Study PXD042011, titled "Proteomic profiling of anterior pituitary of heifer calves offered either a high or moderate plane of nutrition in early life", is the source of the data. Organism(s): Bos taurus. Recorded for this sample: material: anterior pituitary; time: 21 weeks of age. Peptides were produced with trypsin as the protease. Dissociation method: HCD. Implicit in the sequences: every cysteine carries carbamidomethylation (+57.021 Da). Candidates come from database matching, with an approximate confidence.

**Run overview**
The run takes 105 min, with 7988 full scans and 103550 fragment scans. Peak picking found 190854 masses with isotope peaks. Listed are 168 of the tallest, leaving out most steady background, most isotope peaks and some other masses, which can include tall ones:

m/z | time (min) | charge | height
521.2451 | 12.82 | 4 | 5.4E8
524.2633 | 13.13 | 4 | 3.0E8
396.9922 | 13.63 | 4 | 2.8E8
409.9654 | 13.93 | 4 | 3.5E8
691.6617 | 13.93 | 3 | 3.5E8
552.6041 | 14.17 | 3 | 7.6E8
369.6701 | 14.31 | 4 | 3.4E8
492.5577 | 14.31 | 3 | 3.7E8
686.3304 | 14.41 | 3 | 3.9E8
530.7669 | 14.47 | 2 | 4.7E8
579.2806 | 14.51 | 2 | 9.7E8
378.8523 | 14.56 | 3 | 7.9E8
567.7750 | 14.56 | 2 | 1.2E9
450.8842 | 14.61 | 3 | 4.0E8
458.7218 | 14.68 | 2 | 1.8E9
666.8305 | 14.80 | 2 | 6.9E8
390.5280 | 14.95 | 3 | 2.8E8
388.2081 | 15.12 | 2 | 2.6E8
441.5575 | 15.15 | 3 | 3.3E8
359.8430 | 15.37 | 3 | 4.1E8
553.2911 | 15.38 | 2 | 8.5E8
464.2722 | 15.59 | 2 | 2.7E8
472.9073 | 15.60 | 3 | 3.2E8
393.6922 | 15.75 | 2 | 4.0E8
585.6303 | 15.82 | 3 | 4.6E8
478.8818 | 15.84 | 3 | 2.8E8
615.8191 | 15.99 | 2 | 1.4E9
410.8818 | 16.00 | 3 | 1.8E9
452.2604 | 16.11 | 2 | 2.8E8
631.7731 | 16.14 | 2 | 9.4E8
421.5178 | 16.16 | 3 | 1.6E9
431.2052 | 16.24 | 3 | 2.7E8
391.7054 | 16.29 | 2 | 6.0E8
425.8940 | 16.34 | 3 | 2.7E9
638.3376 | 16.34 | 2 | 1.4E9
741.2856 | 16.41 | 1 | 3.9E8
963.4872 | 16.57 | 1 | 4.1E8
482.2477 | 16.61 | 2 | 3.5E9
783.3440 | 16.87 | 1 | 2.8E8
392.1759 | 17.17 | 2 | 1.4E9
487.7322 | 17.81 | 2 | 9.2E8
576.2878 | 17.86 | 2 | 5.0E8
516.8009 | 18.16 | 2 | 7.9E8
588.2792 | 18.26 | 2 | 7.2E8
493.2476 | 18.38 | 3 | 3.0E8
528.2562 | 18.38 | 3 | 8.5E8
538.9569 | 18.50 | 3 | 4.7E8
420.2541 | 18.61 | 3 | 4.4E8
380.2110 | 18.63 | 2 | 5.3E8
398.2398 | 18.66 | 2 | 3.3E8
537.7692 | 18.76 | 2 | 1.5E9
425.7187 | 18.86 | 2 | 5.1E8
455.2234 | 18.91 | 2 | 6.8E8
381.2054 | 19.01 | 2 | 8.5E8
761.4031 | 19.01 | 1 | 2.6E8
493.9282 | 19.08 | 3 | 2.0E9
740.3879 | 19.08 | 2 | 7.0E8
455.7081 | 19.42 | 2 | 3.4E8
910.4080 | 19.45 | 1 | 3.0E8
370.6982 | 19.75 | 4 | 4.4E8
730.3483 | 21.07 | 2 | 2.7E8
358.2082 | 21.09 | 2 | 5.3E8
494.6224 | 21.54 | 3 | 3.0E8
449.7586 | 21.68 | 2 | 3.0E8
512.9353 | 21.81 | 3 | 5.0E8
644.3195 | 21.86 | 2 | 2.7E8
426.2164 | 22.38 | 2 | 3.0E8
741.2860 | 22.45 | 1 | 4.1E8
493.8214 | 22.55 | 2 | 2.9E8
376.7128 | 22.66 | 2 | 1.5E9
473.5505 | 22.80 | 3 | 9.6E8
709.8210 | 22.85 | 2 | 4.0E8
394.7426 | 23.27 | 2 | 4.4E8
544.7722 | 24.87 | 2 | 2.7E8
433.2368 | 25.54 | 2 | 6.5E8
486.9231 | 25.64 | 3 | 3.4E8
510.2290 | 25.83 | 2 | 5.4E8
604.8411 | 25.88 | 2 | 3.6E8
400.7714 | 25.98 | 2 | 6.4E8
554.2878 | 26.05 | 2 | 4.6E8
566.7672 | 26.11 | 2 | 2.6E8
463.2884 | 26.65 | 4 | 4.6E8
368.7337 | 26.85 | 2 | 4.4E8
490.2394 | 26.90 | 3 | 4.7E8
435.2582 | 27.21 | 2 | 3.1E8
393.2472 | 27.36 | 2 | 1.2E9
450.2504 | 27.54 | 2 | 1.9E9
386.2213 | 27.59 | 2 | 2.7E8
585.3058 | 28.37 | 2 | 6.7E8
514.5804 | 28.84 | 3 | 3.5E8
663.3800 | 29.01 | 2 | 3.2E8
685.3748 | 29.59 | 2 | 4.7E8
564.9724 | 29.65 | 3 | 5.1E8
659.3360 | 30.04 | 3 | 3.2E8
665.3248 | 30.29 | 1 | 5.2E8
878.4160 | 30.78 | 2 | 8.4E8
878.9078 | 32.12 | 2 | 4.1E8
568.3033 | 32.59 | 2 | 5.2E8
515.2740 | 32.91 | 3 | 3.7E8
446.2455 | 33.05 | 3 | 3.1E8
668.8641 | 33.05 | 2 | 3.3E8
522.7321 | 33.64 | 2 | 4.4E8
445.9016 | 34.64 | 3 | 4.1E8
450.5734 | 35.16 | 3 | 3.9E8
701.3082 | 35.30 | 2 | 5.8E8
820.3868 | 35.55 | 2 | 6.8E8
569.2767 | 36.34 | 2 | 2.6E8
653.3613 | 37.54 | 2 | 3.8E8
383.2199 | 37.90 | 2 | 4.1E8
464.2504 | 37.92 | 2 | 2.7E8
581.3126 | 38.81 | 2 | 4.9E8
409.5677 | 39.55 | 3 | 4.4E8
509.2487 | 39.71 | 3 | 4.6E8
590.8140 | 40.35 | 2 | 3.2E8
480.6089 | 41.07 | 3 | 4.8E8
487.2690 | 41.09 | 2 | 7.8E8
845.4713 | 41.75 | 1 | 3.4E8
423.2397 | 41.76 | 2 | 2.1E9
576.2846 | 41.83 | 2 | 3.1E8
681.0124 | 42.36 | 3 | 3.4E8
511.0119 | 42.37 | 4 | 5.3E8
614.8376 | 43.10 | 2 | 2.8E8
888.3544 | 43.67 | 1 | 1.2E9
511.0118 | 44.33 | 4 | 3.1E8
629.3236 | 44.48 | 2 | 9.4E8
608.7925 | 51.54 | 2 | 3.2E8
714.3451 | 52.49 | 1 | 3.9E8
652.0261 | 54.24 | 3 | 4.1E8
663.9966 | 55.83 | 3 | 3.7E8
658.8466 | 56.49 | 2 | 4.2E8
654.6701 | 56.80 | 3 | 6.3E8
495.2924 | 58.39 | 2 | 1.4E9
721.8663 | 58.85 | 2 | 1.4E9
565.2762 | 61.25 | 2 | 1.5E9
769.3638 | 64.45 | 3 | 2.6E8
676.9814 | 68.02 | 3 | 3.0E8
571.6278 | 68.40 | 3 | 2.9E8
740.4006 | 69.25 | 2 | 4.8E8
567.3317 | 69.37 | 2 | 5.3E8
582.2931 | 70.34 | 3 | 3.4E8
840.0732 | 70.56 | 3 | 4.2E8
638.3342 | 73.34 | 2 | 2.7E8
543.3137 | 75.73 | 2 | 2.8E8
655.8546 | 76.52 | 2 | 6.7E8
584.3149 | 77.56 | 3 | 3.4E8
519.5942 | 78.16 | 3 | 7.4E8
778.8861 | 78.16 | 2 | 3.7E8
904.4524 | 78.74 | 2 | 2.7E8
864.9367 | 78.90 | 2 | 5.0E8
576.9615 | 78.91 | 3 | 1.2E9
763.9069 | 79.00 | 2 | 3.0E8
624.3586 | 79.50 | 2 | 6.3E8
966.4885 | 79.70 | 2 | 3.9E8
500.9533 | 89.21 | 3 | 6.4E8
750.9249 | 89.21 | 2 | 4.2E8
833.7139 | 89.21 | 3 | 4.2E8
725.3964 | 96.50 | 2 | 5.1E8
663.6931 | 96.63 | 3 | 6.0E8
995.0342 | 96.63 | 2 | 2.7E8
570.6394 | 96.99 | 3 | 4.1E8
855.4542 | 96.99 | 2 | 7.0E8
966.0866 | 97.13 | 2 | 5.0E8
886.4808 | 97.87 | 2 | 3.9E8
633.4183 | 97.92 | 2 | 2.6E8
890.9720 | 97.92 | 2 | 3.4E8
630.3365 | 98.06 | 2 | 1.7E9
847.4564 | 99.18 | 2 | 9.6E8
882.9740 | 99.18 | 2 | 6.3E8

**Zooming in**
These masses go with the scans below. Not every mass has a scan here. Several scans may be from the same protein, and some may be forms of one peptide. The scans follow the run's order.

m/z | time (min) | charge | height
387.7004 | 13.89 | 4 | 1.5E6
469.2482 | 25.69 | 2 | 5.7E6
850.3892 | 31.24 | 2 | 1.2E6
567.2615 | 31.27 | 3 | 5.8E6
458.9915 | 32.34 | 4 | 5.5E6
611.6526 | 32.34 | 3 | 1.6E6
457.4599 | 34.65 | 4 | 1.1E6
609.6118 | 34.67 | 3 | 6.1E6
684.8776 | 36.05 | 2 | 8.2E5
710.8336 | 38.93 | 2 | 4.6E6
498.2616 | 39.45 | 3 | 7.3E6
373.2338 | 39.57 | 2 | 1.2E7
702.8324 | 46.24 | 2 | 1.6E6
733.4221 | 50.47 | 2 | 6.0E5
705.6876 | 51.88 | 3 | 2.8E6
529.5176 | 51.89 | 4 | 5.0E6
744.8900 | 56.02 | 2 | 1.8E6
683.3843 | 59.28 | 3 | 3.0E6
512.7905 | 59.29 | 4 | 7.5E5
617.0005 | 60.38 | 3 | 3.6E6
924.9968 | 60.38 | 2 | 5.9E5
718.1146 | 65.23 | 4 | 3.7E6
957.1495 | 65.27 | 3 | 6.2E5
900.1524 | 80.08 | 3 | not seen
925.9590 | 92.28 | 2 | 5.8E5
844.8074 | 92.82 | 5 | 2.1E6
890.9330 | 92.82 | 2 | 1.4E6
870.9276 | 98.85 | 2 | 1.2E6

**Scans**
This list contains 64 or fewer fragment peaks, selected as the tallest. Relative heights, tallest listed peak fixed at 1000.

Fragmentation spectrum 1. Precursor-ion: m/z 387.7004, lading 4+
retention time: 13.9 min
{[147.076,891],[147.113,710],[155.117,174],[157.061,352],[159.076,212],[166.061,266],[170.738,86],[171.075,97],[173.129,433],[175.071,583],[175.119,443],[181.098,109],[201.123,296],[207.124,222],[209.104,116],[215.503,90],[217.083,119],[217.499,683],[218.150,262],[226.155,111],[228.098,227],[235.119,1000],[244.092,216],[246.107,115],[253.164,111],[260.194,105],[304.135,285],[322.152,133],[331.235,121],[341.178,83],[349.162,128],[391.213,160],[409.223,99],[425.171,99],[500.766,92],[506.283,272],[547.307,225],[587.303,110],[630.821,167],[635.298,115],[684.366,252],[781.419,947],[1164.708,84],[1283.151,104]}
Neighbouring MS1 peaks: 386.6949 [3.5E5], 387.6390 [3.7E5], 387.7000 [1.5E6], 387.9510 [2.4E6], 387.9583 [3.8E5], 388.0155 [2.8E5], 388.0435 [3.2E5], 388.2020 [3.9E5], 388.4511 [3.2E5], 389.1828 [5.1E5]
Shortlist: {"LSSSASPHPHSEALK": 0.99}
Source protein: Vacuolar protein sorting-associated protein 8 homolog (VPS8, A0A3Q1MA47)
Annotation:
147.11  y(1)
173.13  a(2)
201.12  b(2)
228.10  SSA-H2O internal
246.11  SSA internal
260.19  y(2)
322.15  SPH internal
331.24  y(3)
391.21  y(7)++
547.31  y(5)
587.30  y(11)++
630.82  y(12)++
684.37  y(6)
781.42  y(7)

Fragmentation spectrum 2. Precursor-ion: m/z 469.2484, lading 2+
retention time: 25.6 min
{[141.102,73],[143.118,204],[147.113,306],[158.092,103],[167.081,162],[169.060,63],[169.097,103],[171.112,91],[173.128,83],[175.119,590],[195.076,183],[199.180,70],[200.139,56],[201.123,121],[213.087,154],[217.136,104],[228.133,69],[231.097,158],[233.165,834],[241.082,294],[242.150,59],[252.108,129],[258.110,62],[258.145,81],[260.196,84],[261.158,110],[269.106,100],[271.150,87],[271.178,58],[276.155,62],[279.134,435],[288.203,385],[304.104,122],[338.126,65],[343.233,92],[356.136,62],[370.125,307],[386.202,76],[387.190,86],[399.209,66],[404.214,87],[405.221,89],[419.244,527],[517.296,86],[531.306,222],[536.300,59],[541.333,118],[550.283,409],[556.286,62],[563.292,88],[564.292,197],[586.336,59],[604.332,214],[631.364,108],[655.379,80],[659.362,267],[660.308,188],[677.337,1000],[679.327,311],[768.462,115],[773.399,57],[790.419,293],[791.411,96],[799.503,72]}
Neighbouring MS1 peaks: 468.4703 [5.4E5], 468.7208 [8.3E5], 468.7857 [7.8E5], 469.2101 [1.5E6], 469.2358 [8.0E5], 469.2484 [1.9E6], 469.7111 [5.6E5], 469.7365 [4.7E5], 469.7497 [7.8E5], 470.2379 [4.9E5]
Shortlist: {"FLNRQPY": 0.99}
Source protein: Lysosomal protective protein (CTSA, Q3MI05)
Annotation:
233.17  a(2)
261.16  b(2)
279.13  y(2)
399.21  NRQ internal
531.31  b(4)
563.29  y(4)
631.36  a(5)
659.36  b(5)
660.31  y(5)-NH3
677.34  y(5)
773.40  y(6)-NH3
790.42  y(6)

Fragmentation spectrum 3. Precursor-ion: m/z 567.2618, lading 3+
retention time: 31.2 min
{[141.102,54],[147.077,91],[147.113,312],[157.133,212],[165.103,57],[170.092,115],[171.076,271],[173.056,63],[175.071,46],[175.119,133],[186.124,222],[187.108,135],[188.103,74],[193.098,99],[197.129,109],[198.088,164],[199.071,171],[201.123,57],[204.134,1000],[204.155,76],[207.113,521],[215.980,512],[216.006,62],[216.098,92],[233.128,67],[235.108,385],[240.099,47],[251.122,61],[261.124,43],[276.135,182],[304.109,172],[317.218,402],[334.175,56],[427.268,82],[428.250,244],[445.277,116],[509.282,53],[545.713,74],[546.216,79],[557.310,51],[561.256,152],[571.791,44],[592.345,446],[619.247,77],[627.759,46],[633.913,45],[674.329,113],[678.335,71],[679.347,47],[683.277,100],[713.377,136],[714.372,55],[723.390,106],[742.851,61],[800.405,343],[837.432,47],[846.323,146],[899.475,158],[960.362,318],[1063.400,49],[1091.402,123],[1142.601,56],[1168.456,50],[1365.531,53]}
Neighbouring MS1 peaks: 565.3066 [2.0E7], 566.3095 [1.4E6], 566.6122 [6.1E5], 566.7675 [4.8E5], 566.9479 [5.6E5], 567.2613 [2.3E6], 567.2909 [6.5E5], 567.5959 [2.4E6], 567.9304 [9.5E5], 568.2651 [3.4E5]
Shortlist: {"QSSSSRDDNMFQIGK": 0.99}
Source protein: Activated RNA polymerase II transcriptional coactivator p15 (SUB1, A0A3Q1MMQ9)
Annotation:
147.08  SS-CO internal
147.11  y(1)
175.07  SS internal
186.12  y(2)-H2O
187.11  y(2)-NH3
188.10  a(2)
198.09  b(2)-H2O
199.07  b(2)-NH3
204.13  y(2)
216.10  b(2)
276.14  FQ internal
317.22  y(3)
427.27  y(4)-H2O
428.25  y(4)-NH3
445.28  y(4)
545.71  b(10)-H2O++
546.22  b(10)-H2O++ 13C
561.26  p-H2O+++
592.35  y(5)
619.25  b(11)-H2O++
683.28  b(12)-H2O++
723.39  y(6)
837.43  y(7)
846.32  b(8)-NH3
960.36  b(9)-NH3
1091.40  b(10)-NH3

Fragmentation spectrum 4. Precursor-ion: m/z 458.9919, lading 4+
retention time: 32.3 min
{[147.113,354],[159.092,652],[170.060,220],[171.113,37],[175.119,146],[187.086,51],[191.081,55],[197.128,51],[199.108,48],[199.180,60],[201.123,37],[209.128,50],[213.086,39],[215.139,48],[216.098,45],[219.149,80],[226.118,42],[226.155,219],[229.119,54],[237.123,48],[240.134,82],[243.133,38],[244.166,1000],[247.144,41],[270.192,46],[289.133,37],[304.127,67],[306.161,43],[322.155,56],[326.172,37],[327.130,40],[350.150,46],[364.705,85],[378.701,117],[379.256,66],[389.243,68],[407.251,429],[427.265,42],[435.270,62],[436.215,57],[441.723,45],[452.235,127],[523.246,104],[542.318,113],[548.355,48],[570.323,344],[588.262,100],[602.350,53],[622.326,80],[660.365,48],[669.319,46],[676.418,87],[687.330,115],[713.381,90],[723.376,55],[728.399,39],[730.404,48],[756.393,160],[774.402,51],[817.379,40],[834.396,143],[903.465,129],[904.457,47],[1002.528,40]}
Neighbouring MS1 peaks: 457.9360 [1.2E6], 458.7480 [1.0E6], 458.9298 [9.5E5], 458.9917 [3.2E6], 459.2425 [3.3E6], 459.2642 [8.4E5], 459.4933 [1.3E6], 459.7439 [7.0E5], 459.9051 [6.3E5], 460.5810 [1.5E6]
Shortlist: {"RLHYWFVESQKDPK": 0.99}
Source protein: Lysosomal protective protein (CTSA, Q3MI05)
Annotation:
147.11  y(1)
159.09  imm(W)
201.12  VE-CO internal
213.09  DP internal
216.10  SQ internal
219.15  FV-CO internal
226.16  y(2)-H2O
229.12  VE internal
244.17  y(2)
247.14  FV internal
270.19  b(2)
322.16  YW-CO internal
350.15  YW internal
378.70  b(5)++
379.26  a(3)
389.24  b(3)-H2O
407.25  b(3)
452.24  b(6)++
728.40  a(5)
756.39  b(5)
903.47  b(6)
1002.53  b(7)

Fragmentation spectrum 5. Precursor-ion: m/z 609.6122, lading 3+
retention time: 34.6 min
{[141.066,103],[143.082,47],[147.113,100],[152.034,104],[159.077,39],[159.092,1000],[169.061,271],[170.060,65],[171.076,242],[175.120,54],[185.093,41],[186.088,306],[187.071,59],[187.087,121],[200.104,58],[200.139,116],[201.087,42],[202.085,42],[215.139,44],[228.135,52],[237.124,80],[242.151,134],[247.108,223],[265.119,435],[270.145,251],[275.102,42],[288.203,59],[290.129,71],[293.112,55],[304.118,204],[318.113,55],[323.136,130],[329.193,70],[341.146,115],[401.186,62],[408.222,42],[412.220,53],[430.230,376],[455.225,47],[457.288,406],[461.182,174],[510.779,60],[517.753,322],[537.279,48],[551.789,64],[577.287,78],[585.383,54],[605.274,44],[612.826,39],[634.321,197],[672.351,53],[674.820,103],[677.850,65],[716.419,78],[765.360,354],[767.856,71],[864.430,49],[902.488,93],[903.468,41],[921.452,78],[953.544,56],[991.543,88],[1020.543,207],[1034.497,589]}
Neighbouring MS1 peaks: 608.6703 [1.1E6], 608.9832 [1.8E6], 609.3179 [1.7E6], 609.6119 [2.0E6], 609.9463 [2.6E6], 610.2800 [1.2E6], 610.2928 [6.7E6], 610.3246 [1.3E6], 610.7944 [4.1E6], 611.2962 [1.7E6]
Shortlist: {"EYWMDAEGEMKPGRK": 0.99}
Source protein: Activated RNA polymerase II transcriptional coactivator p15 (SUB1, A0A3Q1MMQ9)
Annotation:
147.11  y(1)
159.09  imm(W)
265.12  a(2)
275.10  b(2)-H2O
293.11  b(2)
318.11  MDA internal
457.29  y(4)
461.18  b(3)-H2O
551.79  y(10)++
585.38  y(5)
674.82  y(12)++
716.42  y(6)
767.86  y(13)++
902.49  y(8)

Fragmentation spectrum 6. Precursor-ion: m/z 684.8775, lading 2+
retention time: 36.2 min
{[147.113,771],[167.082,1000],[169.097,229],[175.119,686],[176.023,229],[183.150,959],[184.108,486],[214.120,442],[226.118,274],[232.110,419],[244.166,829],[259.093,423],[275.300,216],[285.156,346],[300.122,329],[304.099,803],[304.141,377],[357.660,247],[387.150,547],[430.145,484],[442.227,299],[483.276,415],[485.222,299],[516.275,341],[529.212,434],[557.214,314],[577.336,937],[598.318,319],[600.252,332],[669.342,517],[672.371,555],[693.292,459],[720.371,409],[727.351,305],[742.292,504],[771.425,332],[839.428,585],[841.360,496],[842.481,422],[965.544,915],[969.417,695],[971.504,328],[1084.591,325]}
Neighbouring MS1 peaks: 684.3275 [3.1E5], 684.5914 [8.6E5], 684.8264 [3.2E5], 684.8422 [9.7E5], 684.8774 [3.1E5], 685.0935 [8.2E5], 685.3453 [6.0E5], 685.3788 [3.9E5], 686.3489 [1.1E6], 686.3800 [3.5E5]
Shortlist: {"AAAALEAVGVGPSQK": 0.99}
Source protein: Protein phosphatase 6 regulatory subunit 2 (PPP6R2, G3X7E2)
Annotation:
147.11  y(1)
214.12  b(3)
285.16  b(4)
442.23  y(4)-NH3
516.28  y(5)
598.32  b(7)
672.37  y(7)
771.43  y(8)
842.48  y(9)
971.50  y(10)
1084.59  y(11)

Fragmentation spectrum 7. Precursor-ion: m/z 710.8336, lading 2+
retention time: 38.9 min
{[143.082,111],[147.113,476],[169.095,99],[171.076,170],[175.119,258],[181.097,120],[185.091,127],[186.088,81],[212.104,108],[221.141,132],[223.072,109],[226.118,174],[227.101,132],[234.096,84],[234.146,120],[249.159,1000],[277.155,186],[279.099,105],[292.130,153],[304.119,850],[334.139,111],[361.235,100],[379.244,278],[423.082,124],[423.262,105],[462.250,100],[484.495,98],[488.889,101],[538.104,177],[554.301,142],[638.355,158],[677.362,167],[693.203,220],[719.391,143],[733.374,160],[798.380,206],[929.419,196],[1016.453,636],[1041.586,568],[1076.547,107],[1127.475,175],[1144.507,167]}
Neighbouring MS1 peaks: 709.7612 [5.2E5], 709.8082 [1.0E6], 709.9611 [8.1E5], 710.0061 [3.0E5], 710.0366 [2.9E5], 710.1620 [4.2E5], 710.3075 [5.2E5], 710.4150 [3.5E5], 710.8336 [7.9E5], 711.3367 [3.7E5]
Shortlist: {"LYQSMCSQYLK": 0.98}
Source protein: Lysosomal protective protein (CTSA, Q3MI05)
Annotation:
147.11  y(1)
249.16  a(2)
277.16  b(2)
423.26  y(3)
638.36  y(5)
798.38  y(6)
929.42  y(7)
1016.45  y(8)
1127.48  y(9)-NH3
1144.51  y(9)

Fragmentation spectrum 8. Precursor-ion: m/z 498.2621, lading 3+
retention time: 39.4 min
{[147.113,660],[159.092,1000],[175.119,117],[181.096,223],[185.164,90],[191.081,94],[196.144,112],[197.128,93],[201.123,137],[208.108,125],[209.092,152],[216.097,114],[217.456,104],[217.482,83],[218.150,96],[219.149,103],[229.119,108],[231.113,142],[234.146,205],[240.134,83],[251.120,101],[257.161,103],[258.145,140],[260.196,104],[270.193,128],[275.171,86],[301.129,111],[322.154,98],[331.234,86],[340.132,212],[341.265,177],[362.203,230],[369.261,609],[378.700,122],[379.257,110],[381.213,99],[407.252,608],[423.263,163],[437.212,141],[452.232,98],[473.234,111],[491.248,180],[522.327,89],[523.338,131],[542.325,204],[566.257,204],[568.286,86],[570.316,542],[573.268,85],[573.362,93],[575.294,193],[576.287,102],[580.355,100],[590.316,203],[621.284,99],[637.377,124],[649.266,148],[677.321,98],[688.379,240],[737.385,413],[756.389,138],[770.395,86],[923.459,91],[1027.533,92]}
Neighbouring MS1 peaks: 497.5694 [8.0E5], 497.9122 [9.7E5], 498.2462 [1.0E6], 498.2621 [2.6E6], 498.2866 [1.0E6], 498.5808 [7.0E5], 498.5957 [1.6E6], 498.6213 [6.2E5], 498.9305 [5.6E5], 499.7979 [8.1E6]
Relative to scan 4, this peptide measures about 340.17 Da lighter. The peaks in common include that scan's b(2), b(3), b(5), b(5)++, b(6)++ and y(1).
Shortlist: {"RLHYWFVESQK": 0.99}
Source protein: Lysosomal protective protein (CTSA, Q3MI05)
Annotation:
147.11  y(1)
159.09  imm(W)
201.12  VE-CO internal
216.10  SQ internal
229.12  VE internal
257.16  y(2)-H2O
258.15  y(2)-NH3
270.19  b(2)
275.17  y(2)
301.13  HY internal
362.20  y(3)
378.70  b(5)++
379.26  a(3)
407.25  b(3)
452.23  b(6)++
473.23  y(4)-H2O
491.25  y(4)
570.32  b(4)
590.32  y(5)
737.39  y(6)
756.39  b(5)
923.46  y(7)

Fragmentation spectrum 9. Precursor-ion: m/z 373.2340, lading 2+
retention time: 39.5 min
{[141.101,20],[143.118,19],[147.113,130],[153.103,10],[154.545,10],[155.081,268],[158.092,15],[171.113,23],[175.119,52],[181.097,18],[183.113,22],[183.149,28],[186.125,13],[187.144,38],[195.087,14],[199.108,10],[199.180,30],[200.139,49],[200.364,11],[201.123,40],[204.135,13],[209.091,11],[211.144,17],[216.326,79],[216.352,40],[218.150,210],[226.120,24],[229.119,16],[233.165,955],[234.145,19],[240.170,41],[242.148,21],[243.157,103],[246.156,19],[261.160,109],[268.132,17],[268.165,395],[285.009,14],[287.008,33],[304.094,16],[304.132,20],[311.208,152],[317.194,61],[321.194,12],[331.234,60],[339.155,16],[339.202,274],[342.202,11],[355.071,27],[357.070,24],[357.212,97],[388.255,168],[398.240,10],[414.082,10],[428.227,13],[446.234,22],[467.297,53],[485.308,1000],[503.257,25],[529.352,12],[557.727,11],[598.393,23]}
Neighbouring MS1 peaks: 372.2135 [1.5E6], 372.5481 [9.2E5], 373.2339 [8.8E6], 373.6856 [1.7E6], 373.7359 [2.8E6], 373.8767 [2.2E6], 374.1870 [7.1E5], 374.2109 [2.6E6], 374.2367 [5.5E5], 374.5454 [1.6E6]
Shortlist: {"FLPGLAK": 0.99}
Source protein: Lysosomal protective protein (CTSA, Q3MI05)
Annotation:
143.12  GL-CO internal
147.11  y(1)
155.08  PG internal
171.11  GL internal
183.15  LP-CO internal
200.14  y(2)-H2O
201.12  y(2)-NH3
211.14  LP internal
218.15  y(2)
233.17  a(2)
242.15  GLA internal
243.16  y(5)++
261.16  b(2)
268.17  LPG internal
331.23  y(3)
339.20  PGLA internal
388.26  y(4)
485.31  y(5)
598.39  y(6)

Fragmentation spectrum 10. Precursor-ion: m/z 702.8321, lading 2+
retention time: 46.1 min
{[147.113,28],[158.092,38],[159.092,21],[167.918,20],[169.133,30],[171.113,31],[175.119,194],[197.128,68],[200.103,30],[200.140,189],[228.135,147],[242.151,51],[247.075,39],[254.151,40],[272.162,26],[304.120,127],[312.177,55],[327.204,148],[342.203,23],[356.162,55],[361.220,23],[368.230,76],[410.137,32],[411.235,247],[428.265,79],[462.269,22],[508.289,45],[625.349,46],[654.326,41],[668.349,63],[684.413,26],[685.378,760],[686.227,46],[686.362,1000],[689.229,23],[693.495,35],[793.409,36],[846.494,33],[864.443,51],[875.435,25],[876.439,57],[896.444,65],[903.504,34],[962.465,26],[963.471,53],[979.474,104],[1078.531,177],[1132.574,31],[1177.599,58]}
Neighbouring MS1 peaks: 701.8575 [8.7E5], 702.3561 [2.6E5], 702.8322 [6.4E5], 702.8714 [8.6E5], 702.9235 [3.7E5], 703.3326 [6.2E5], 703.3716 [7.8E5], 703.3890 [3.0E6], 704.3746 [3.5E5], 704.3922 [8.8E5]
Shortlist: {"MDYVEINIDHR": 0.90}
Source protein: Vigilin (HDLBP, A0A3Q1NND0)
Annotation:
158.09  y(1)-NH3
175.12  y(1)
247.08  b(2)
312.18  y(2)
410.14  b(3)
654.33  y(5)
896.44  y(7)

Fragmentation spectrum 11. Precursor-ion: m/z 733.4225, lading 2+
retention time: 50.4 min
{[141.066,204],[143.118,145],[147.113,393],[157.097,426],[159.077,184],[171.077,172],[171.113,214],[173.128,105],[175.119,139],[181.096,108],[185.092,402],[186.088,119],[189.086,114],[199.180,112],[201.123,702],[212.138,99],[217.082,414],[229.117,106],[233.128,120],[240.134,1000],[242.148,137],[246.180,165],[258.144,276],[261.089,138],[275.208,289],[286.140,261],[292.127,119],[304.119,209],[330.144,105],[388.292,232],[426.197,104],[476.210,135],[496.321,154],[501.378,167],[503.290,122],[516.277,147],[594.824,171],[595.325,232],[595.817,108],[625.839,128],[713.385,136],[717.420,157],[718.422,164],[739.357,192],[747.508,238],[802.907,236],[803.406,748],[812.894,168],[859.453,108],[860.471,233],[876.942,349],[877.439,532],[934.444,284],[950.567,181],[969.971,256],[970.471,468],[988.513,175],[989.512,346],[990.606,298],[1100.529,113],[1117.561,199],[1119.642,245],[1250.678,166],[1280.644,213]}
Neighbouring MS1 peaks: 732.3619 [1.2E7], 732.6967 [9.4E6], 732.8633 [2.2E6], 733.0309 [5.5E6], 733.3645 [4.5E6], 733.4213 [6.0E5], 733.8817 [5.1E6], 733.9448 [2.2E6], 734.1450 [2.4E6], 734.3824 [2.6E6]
Shortlist: unassigned

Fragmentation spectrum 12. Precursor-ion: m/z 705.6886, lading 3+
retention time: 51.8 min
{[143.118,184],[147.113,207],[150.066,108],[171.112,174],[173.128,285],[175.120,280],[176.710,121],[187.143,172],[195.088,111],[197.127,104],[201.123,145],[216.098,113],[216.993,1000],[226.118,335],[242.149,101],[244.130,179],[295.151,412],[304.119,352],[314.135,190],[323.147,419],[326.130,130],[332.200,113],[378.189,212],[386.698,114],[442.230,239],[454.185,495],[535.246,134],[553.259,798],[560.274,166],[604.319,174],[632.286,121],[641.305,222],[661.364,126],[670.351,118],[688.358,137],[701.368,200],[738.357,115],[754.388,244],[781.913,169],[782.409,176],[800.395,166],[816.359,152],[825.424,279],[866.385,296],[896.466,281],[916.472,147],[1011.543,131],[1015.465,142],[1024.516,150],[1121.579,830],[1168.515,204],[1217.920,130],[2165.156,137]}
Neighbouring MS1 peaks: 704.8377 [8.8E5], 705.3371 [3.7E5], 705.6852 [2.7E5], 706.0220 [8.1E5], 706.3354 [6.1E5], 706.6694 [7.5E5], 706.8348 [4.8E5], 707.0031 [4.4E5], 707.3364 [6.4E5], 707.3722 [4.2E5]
Shortlist: {"GAGHMVPTDKPQAALTMFSR": 0.99}
Source protein: Lysosomal protective protein (CTSA, Q3MI05)
Annotation:
175.12  y(1)
295.15  a(4)
314.14  PTD internal
323.15  b(4)
326.13  GHM internal
442.23  PTDK internal
454.19  b(5)
535.25  b(6)-H2O
553.26  b(6)
632.29  b(7)-H2O
641.31  y(5)
754.39  y(6)
781.91  y(14)++
782.41  y(14)++ 13C
825.42  y(7)
866.39  b(9)
896.47  y(8)
1024.52  y(9)
1121.58  y(10)

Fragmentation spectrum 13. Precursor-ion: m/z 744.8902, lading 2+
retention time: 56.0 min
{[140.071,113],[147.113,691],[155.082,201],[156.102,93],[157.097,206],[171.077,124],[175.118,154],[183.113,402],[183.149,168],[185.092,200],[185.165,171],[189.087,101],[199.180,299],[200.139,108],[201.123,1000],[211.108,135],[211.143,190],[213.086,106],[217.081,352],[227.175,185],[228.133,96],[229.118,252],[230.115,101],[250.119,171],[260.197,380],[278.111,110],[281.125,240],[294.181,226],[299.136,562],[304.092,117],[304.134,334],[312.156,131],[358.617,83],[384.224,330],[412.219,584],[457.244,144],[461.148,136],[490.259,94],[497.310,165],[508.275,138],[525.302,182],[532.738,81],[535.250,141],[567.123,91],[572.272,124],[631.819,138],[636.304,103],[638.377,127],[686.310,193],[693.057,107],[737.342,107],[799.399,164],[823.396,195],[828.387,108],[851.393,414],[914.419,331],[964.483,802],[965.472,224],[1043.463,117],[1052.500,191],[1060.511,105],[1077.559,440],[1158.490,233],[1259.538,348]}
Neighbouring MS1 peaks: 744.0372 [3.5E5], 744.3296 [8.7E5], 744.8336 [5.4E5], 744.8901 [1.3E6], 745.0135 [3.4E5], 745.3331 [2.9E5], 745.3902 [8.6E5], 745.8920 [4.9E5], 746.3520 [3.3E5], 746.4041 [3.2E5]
Shortlist: {"PSNLLLNTTCDLK": 0.50, "PSNLLINTTCDLK": 0.50}
Leucine and isoleucine cannot be told apart here.
Source protein: Mitogen-activated protein kinase 1 (MAPK1, P46196)
Annotation under the best match:
147.11  y(1)
157.10  a(2)
185.09  b(2)
260.20  y(2)
281.13  b(3)-H2O
299.14  b(3)
384.22  a(4)
412.22  b(4)
497.31  a(5)
508.28  b(5)-NH3
525.30  b(5)
535.25  y(4)
636.30  y(5)
638.38  b(6)
737.34  y(6)
851.39  y(7)
964.48  y(8)
1077.56  y(9)

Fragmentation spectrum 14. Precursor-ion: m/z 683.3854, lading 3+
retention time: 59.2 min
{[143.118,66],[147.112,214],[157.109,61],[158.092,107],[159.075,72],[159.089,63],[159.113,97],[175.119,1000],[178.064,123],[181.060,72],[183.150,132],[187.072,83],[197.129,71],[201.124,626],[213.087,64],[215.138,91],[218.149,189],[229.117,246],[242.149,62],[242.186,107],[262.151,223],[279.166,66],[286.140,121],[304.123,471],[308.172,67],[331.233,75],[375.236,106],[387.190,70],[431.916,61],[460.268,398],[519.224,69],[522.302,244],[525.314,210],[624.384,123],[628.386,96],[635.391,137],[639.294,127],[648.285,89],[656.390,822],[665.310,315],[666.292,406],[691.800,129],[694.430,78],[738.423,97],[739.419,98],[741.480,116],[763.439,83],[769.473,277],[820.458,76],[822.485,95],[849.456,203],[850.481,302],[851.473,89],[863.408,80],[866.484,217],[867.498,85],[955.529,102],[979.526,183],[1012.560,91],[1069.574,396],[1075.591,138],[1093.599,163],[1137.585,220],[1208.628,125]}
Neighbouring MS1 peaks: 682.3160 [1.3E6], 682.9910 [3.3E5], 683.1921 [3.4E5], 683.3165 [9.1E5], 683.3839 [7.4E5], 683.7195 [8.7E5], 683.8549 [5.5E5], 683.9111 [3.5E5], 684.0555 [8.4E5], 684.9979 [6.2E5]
Shortlist: {"RFGVPVIADGGIQNVGHIAK": 0.99}
Source protein: Inosine-5'-monophosphate dehydrogenase 2 (IMPDH2, Q3SWY3)
Annotation:
147.11  y(1)
201.12  y(2)-NH3
218.15  y(2)
279.17  b(5)++
308.17  GHI internal
331.23  y(3)
460.27  b(4)
525.31  y(5)
624.38  y(6)
656.39  b(6)
738.42  y(7)
741.48  a(7)
769.47  b(7)
822.49  b(8)-H2O
849.46  y(8)-NH3
866.48  y(8)
955.53  b(9)
1012.56  b(10)
1069.57  b(11)
1093.60  y(11)
1208.63  y(12)
Probable co-eluting peptide: DLGTESQIFISR (2+), giving y(1) 175.12, b(2) 229.12, y(2) 262.15, b(3) 286.14, y(3) 375.24, y(4) 522.30, y(6) 763.44, y(7) 850.48, y(10) 1137.59

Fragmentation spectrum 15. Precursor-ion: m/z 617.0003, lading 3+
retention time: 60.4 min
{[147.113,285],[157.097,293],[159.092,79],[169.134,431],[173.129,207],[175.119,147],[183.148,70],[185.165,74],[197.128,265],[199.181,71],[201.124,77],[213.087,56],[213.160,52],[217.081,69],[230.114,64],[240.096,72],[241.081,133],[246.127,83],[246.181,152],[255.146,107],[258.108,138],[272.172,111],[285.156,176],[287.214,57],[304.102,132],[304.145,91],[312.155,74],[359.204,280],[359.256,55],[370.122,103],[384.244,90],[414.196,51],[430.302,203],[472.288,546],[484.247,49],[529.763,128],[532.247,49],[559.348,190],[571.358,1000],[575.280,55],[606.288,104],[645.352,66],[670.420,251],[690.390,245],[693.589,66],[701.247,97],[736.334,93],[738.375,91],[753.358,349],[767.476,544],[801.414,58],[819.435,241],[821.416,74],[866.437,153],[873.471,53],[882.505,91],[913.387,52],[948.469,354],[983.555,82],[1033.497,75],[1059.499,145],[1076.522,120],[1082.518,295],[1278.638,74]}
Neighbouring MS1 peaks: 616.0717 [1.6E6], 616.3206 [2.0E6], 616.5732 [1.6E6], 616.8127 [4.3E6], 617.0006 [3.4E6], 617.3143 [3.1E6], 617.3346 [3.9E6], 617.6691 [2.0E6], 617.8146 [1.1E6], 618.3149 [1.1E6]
Shortlist: {"KYEQGFITDPVVLSPR": 0.99}
Source protein: Inosine-5'-monophosphate dehydrogenase 2 (IMPDH2, Q3SWY3)
Annotation:
169.13  PV-CO internal
173.13  LS-CO internal
175.12  y(1)
185.17  VL-CO internal
197.13  PV internal
201.12  LS internal
213.09  DP internal
213.16  VL internal
217.08  TD internal
230.11  EQ-CO internal
240.10  EQ-H2O internal
255.15  y(2)-NH3
258.11  EQ internal
272.17  y(2)
312.16  DPV internal
359.20  y(3)
384.24  y(7)++
472.29  y(4)
484.25  b(8)++
532.25  b(4)-NH3
571.36  y(5)
606.29  b(5)
670.42  y(6)
736.33  b(6)-NH3
753.36  b(6)
767.48  y(7)
866.44  b(7)
882.51  y(8)
983.56  y(9)
1082.52  b(9)
1278.64  b(11)

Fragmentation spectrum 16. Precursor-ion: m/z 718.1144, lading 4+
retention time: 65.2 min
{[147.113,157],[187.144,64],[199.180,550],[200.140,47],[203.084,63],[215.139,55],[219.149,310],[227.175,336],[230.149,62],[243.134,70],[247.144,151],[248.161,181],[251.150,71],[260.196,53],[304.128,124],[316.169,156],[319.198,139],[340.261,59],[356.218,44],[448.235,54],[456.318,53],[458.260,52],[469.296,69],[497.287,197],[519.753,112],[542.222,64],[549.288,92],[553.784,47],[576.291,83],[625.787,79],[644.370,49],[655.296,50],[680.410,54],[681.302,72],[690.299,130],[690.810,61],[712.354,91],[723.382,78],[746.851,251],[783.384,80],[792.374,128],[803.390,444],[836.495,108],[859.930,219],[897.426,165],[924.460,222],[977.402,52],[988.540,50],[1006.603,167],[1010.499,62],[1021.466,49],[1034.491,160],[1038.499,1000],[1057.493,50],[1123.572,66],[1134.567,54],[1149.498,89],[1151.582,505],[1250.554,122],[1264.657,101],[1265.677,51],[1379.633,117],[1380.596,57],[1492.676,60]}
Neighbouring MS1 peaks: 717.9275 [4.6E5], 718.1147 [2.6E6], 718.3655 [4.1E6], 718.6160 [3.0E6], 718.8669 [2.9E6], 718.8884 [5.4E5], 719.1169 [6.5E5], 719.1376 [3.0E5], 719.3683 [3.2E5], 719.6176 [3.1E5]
Shortlist: {"FVIHPESNNLIIIETDHNAYTEATK": 0.99}
Source protein: Splicing factor 3B subunit 3 (SF3B3, A0JN52)
Annotation:
147.11  y(1)
199.18  LI-CO internal
215.14  IE-CO internal
219.15  a(2)
227.18  LI internal
230.15  y(2)-H2O
243.13  IE internal
247.14  b(2)
248.16  y(2)
251.15  IH internal
319.20  y(3)
340.26  LII internal
356.22  IIE internal
448.24  y(4)
497.29  b(4)
519.75  b(9)++
542.22  PESNN internal
549.29  y(5)
576.29  b(10)++
625.79  y(11)++
681.30  y(12)-H2O++
690.30  y(12)++
712.35  y(6)
723.38  b(6)
746.85  y(13)++
783.38  y(7)
803.39  y(14)++
859.93  y(15)++
897.43  y(8)
924.46  b(8)
1010.50  a(9)
1021.47  b(9)-NH3
1034.49  y(9)
1038.50  b(9)
1134.57  b(10)-NH3
1149.50  y(10)
1151.58  b(10)
1250.55  y(11)
1264.66  b(11)
1379.63  y(12)
1492.68  y(13)

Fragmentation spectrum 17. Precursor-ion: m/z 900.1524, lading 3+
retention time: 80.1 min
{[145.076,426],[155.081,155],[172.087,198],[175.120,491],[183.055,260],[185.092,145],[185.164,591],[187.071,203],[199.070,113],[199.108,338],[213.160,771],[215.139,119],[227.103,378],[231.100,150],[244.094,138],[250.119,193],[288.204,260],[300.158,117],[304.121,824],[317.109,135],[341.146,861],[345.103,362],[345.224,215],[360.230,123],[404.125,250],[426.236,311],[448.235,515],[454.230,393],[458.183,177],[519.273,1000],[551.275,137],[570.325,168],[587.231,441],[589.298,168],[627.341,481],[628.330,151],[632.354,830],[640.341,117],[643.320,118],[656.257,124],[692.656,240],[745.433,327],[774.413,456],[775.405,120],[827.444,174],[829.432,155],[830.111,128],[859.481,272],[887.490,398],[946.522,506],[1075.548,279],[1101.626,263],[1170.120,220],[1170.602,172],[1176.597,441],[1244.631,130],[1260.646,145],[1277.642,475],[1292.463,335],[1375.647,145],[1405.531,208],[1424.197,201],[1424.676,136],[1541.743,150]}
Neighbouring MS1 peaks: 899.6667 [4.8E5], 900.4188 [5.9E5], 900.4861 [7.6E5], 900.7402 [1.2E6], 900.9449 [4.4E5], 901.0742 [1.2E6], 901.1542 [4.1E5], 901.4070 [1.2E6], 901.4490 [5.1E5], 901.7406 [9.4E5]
Shortlist: {"IVFPAAEDREQDLITIIGKEDAVR": 0.90}
Source protein: Vigilin (HDLBP, A0A3Q1NND0)
Annotation:
175.12  y(1)
185.16  a(2)
213.16  b(2)
345.22  y(3)
360.23  b(3)
589.30  y(5)
774.41  y(7)
829.43  y(22)+++
887.49  y(8)
1101.63  y(10)
1170.12  y(21)++

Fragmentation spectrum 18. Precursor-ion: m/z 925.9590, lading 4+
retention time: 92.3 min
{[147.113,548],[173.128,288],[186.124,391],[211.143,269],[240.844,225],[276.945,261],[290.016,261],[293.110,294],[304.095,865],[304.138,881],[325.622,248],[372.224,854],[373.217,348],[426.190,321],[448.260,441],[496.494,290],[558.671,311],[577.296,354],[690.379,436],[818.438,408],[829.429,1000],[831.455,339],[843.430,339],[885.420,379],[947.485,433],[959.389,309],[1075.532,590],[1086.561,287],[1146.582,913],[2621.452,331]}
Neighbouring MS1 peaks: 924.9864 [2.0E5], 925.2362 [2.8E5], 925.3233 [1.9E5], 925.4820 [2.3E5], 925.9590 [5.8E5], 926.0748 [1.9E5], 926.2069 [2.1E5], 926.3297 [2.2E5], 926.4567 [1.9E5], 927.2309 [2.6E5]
Shortlist: {"VHIEFTEGEDRITLEGPTEDVSVAQEQIEAMVK picked at isotope +1": 0.90}
Source protein: Vigilin (HDLBP, A0A3Q1NND0)
Annotation:
147.11  y(1)
448.26  y(4)
577.30  y(5)
690.38  y(6)
818.44  y(7)
947.49  y(8)
1075.53  y(9)
1146.58  y(10)

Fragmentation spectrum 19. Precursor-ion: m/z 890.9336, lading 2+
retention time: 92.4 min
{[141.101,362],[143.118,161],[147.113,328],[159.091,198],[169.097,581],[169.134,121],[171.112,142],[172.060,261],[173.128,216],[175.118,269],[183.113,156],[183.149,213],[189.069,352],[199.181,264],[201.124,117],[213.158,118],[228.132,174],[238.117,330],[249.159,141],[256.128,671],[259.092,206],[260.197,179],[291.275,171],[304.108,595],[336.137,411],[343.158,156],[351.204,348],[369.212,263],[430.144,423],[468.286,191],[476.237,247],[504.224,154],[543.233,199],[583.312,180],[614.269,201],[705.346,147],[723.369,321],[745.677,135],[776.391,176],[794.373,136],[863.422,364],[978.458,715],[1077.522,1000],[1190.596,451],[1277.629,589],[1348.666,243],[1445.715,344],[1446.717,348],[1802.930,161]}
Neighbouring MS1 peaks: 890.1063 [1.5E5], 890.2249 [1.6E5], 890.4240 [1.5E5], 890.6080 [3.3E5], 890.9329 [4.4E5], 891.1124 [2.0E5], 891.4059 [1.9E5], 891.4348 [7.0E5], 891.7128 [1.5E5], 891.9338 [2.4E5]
Shortlist: {"MGFPASIVDSAAENMIK": 0.99}
Source protein: Succinate--CoA ligase [ADP-forming] subunit beta, mitochondrial (SUCLA2, Q148D5)
Annotation:
141.10  PA-CO internal
147.11  y(1)
169.10  PA internal
173.13  SI-CO internal
183.11  SI-H2O internal
189.07  b(2)
201.12  SI internal
213.16  IV internal
238.12  PAS-H2O internal
256.13  PAS internal
260.20  y(2)
336.14  b(3)
369.21  PASI internal
504.22  b(5)
705.35  y(6)
723.37  y(14)++
776.39  y(7)
863.42  y(8)
978.46  y(9)
1077.52  y(10)
1190.60  y(11)
1277.63  y(12)
1348.67  y(13)
1445.72  y(14)
1446.72  y(14) 13C

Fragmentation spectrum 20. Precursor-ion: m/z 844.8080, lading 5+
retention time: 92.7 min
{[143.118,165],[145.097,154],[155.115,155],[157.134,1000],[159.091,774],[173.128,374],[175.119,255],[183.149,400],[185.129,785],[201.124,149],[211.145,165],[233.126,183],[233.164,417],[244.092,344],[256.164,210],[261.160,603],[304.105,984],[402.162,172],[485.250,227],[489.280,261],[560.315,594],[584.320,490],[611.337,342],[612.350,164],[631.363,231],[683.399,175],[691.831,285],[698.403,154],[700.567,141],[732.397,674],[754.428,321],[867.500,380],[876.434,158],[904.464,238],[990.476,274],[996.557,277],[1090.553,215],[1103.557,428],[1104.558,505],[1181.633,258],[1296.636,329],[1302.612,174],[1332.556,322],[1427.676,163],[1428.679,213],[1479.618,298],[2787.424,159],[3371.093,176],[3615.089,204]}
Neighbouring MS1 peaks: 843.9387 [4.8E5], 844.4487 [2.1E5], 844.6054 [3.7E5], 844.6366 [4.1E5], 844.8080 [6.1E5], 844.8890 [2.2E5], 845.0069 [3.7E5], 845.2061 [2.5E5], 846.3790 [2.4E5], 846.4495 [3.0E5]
Shortlist: {"AIASNEATTSDLQMAVLSFEKDDDHNGHIDFITAASNLR picked at isotope +2": 0.55}
Source protein: Ubiquitin-like modifier-activating enzyme 6 (UBA6, A4FV03), if the peptide is right
Annotation:
157.13  a(2)
175.12  y(1)
185.13  b(2)
256.16  b(3)
402.16  ASNE internal
489.28  y(4)
560.32  y(5)
631.36  y(6)
732.40  y(7)
1090.55  y(10)-NH3
1104.56  b(21)++
1302.61  b(13)

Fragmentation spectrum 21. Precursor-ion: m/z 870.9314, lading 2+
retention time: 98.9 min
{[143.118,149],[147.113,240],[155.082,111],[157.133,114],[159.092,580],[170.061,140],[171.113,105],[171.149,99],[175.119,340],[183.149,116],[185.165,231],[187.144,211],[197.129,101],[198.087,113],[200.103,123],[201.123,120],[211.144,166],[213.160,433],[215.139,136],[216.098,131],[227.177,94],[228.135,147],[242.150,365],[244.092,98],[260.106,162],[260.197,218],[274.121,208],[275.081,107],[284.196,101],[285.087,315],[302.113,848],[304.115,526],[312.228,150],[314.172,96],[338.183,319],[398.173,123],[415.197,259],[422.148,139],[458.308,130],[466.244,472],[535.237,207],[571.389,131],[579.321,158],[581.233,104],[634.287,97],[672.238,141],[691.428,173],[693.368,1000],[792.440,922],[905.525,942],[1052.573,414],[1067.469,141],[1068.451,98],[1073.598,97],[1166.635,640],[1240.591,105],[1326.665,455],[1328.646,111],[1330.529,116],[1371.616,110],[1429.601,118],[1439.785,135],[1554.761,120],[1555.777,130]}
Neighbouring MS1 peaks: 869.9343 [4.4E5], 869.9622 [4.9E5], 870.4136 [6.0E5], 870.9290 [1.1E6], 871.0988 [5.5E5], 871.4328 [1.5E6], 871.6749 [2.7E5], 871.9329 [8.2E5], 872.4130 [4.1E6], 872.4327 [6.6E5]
Shortlist: {"WDLCNFLVNIQYR": 0.99}
Source protein: Lysosomal protective protein (CTSA, Q3MI05)
Annotation:
159.09  imm(W)
175.12  y(1)
185.17  LV-CO internal
213.16  LV internal
228.14  NI internal
242.15  IQ internal
274.12  a(2)
275.08  CN internal
302.11  b(2)
338.18  y(2)
415.20  b(3)
422.15  CNF internal
466.24  y(3)
535.24  LCNF internal
579.32  y(4)
672.24  b(5)-NH3
693.37  y(5)
792.44  y(6)
905.53  y(7)
1052.57  y(8)
1166.64  y(9)
1326.67  y(10)
1554.76  y(12)
1555.78  y(12) 13C

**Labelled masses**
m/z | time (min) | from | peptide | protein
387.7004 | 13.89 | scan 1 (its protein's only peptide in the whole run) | LSSSASPHPHSEALK | VPS8 (rests on one peptide)
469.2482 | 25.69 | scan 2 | FLNRQPY | CTSA
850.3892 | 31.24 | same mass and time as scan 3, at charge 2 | QSSSSRDDNMFQIGK | SUB1
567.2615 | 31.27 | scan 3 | QSSSSRDDNMFQIGK | SUB1
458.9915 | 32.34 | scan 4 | RLHYWFVESQKDPK | CTSA
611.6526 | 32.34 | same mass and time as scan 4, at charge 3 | RLHYWFVESQKDPK | CTSA
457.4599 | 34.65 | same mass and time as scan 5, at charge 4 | EYWMDAEGEMKPGRK | SUB1
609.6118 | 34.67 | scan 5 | EYWMDAEGEMKPGRK | SUB1
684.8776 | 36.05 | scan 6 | AAAALEAVGVGPSQK | PPP6R2
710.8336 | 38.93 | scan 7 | LYQSMCSQYLK | CTSA
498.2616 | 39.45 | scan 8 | RLHYWFVESQK | CTSA
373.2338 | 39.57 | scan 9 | FLPGLAK | CTSA
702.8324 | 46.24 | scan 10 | MDYVEINIDHR | HDLBP
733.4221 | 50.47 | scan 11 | unknown | -
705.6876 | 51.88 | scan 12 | GAGHMVPTDKPQAALTMFSR | CTSA
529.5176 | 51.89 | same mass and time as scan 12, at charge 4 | GAGHMVPTDKPQAALTMFSR | CTSA
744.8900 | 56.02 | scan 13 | PSNLLLNTTCDLK (I or L uncertain) | MAPK1
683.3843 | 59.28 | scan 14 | RFGVPVIADGGIQNVGHIAK | IMPDH2
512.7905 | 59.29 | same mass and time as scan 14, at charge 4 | RFGVPVIADGGIQNVGHIAK | IMPDH2
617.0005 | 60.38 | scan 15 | KYEQGFITDPVVLSPR | IMPDH2
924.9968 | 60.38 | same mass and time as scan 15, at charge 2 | KYEQGFITDPVVLSPR | IMPDH2
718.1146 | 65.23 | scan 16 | FVIHPESNNLIIIETDHNAYTEATK | SF3B3
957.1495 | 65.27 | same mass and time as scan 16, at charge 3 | FVIHPESNNLIIIETDHNAYTEATK | SF3B3
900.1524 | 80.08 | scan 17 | IVFPAAEDREQDLITIIGKEDAVR | HDLBP
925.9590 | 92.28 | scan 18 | VHIEFTEGEDRITLEGPTEDVSVAQEQIEAMVK picked at isotope +1 | HDLBP
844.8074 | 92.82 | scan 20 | AIASNEATTSDLQMAVLSFEKDDDHNGHIDFITAASNLR picked at isotope +2 (uncertain) | UBA6, if the peptide is right
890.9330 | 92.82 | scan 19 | MGFPASIVDSAAENMIK | SUCLA2
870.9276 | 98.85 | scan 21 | WDLCNFLVNIQYR | CTSA

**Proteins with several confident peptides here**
- Scans 2, 4, 7, 8, 9, 12 and 21: 7 peptides of Lysosomal protective protein (CTSA, Q3MI05). These scans cover residues 36-42, 60-73, 358-370, 372-382 and 453-479 of its 479 residues.
- Scans 3 and 5: 2 peptides of Activated RNA polymerase II transcriptional coactivator p15 (SUB1, A0A3Q1MMQ9). These scans cover residues 94-108 and 127-141 of its 167 residues.
- Scans 10, 17 and 18: 3 peptides of Vigilin (HDLBP, A0A3Q1NND0). These scans cover residues 397-429, 435-445 and 761-784 of its 1268 residues.
- Scans 14 and 15: 2 peptides of Inosine-5'-monophosphate dehydrogenase 2 (IMPDH2, Q3SWY3). These scans cover residues 109-124 and 356-375 of its 514 residues.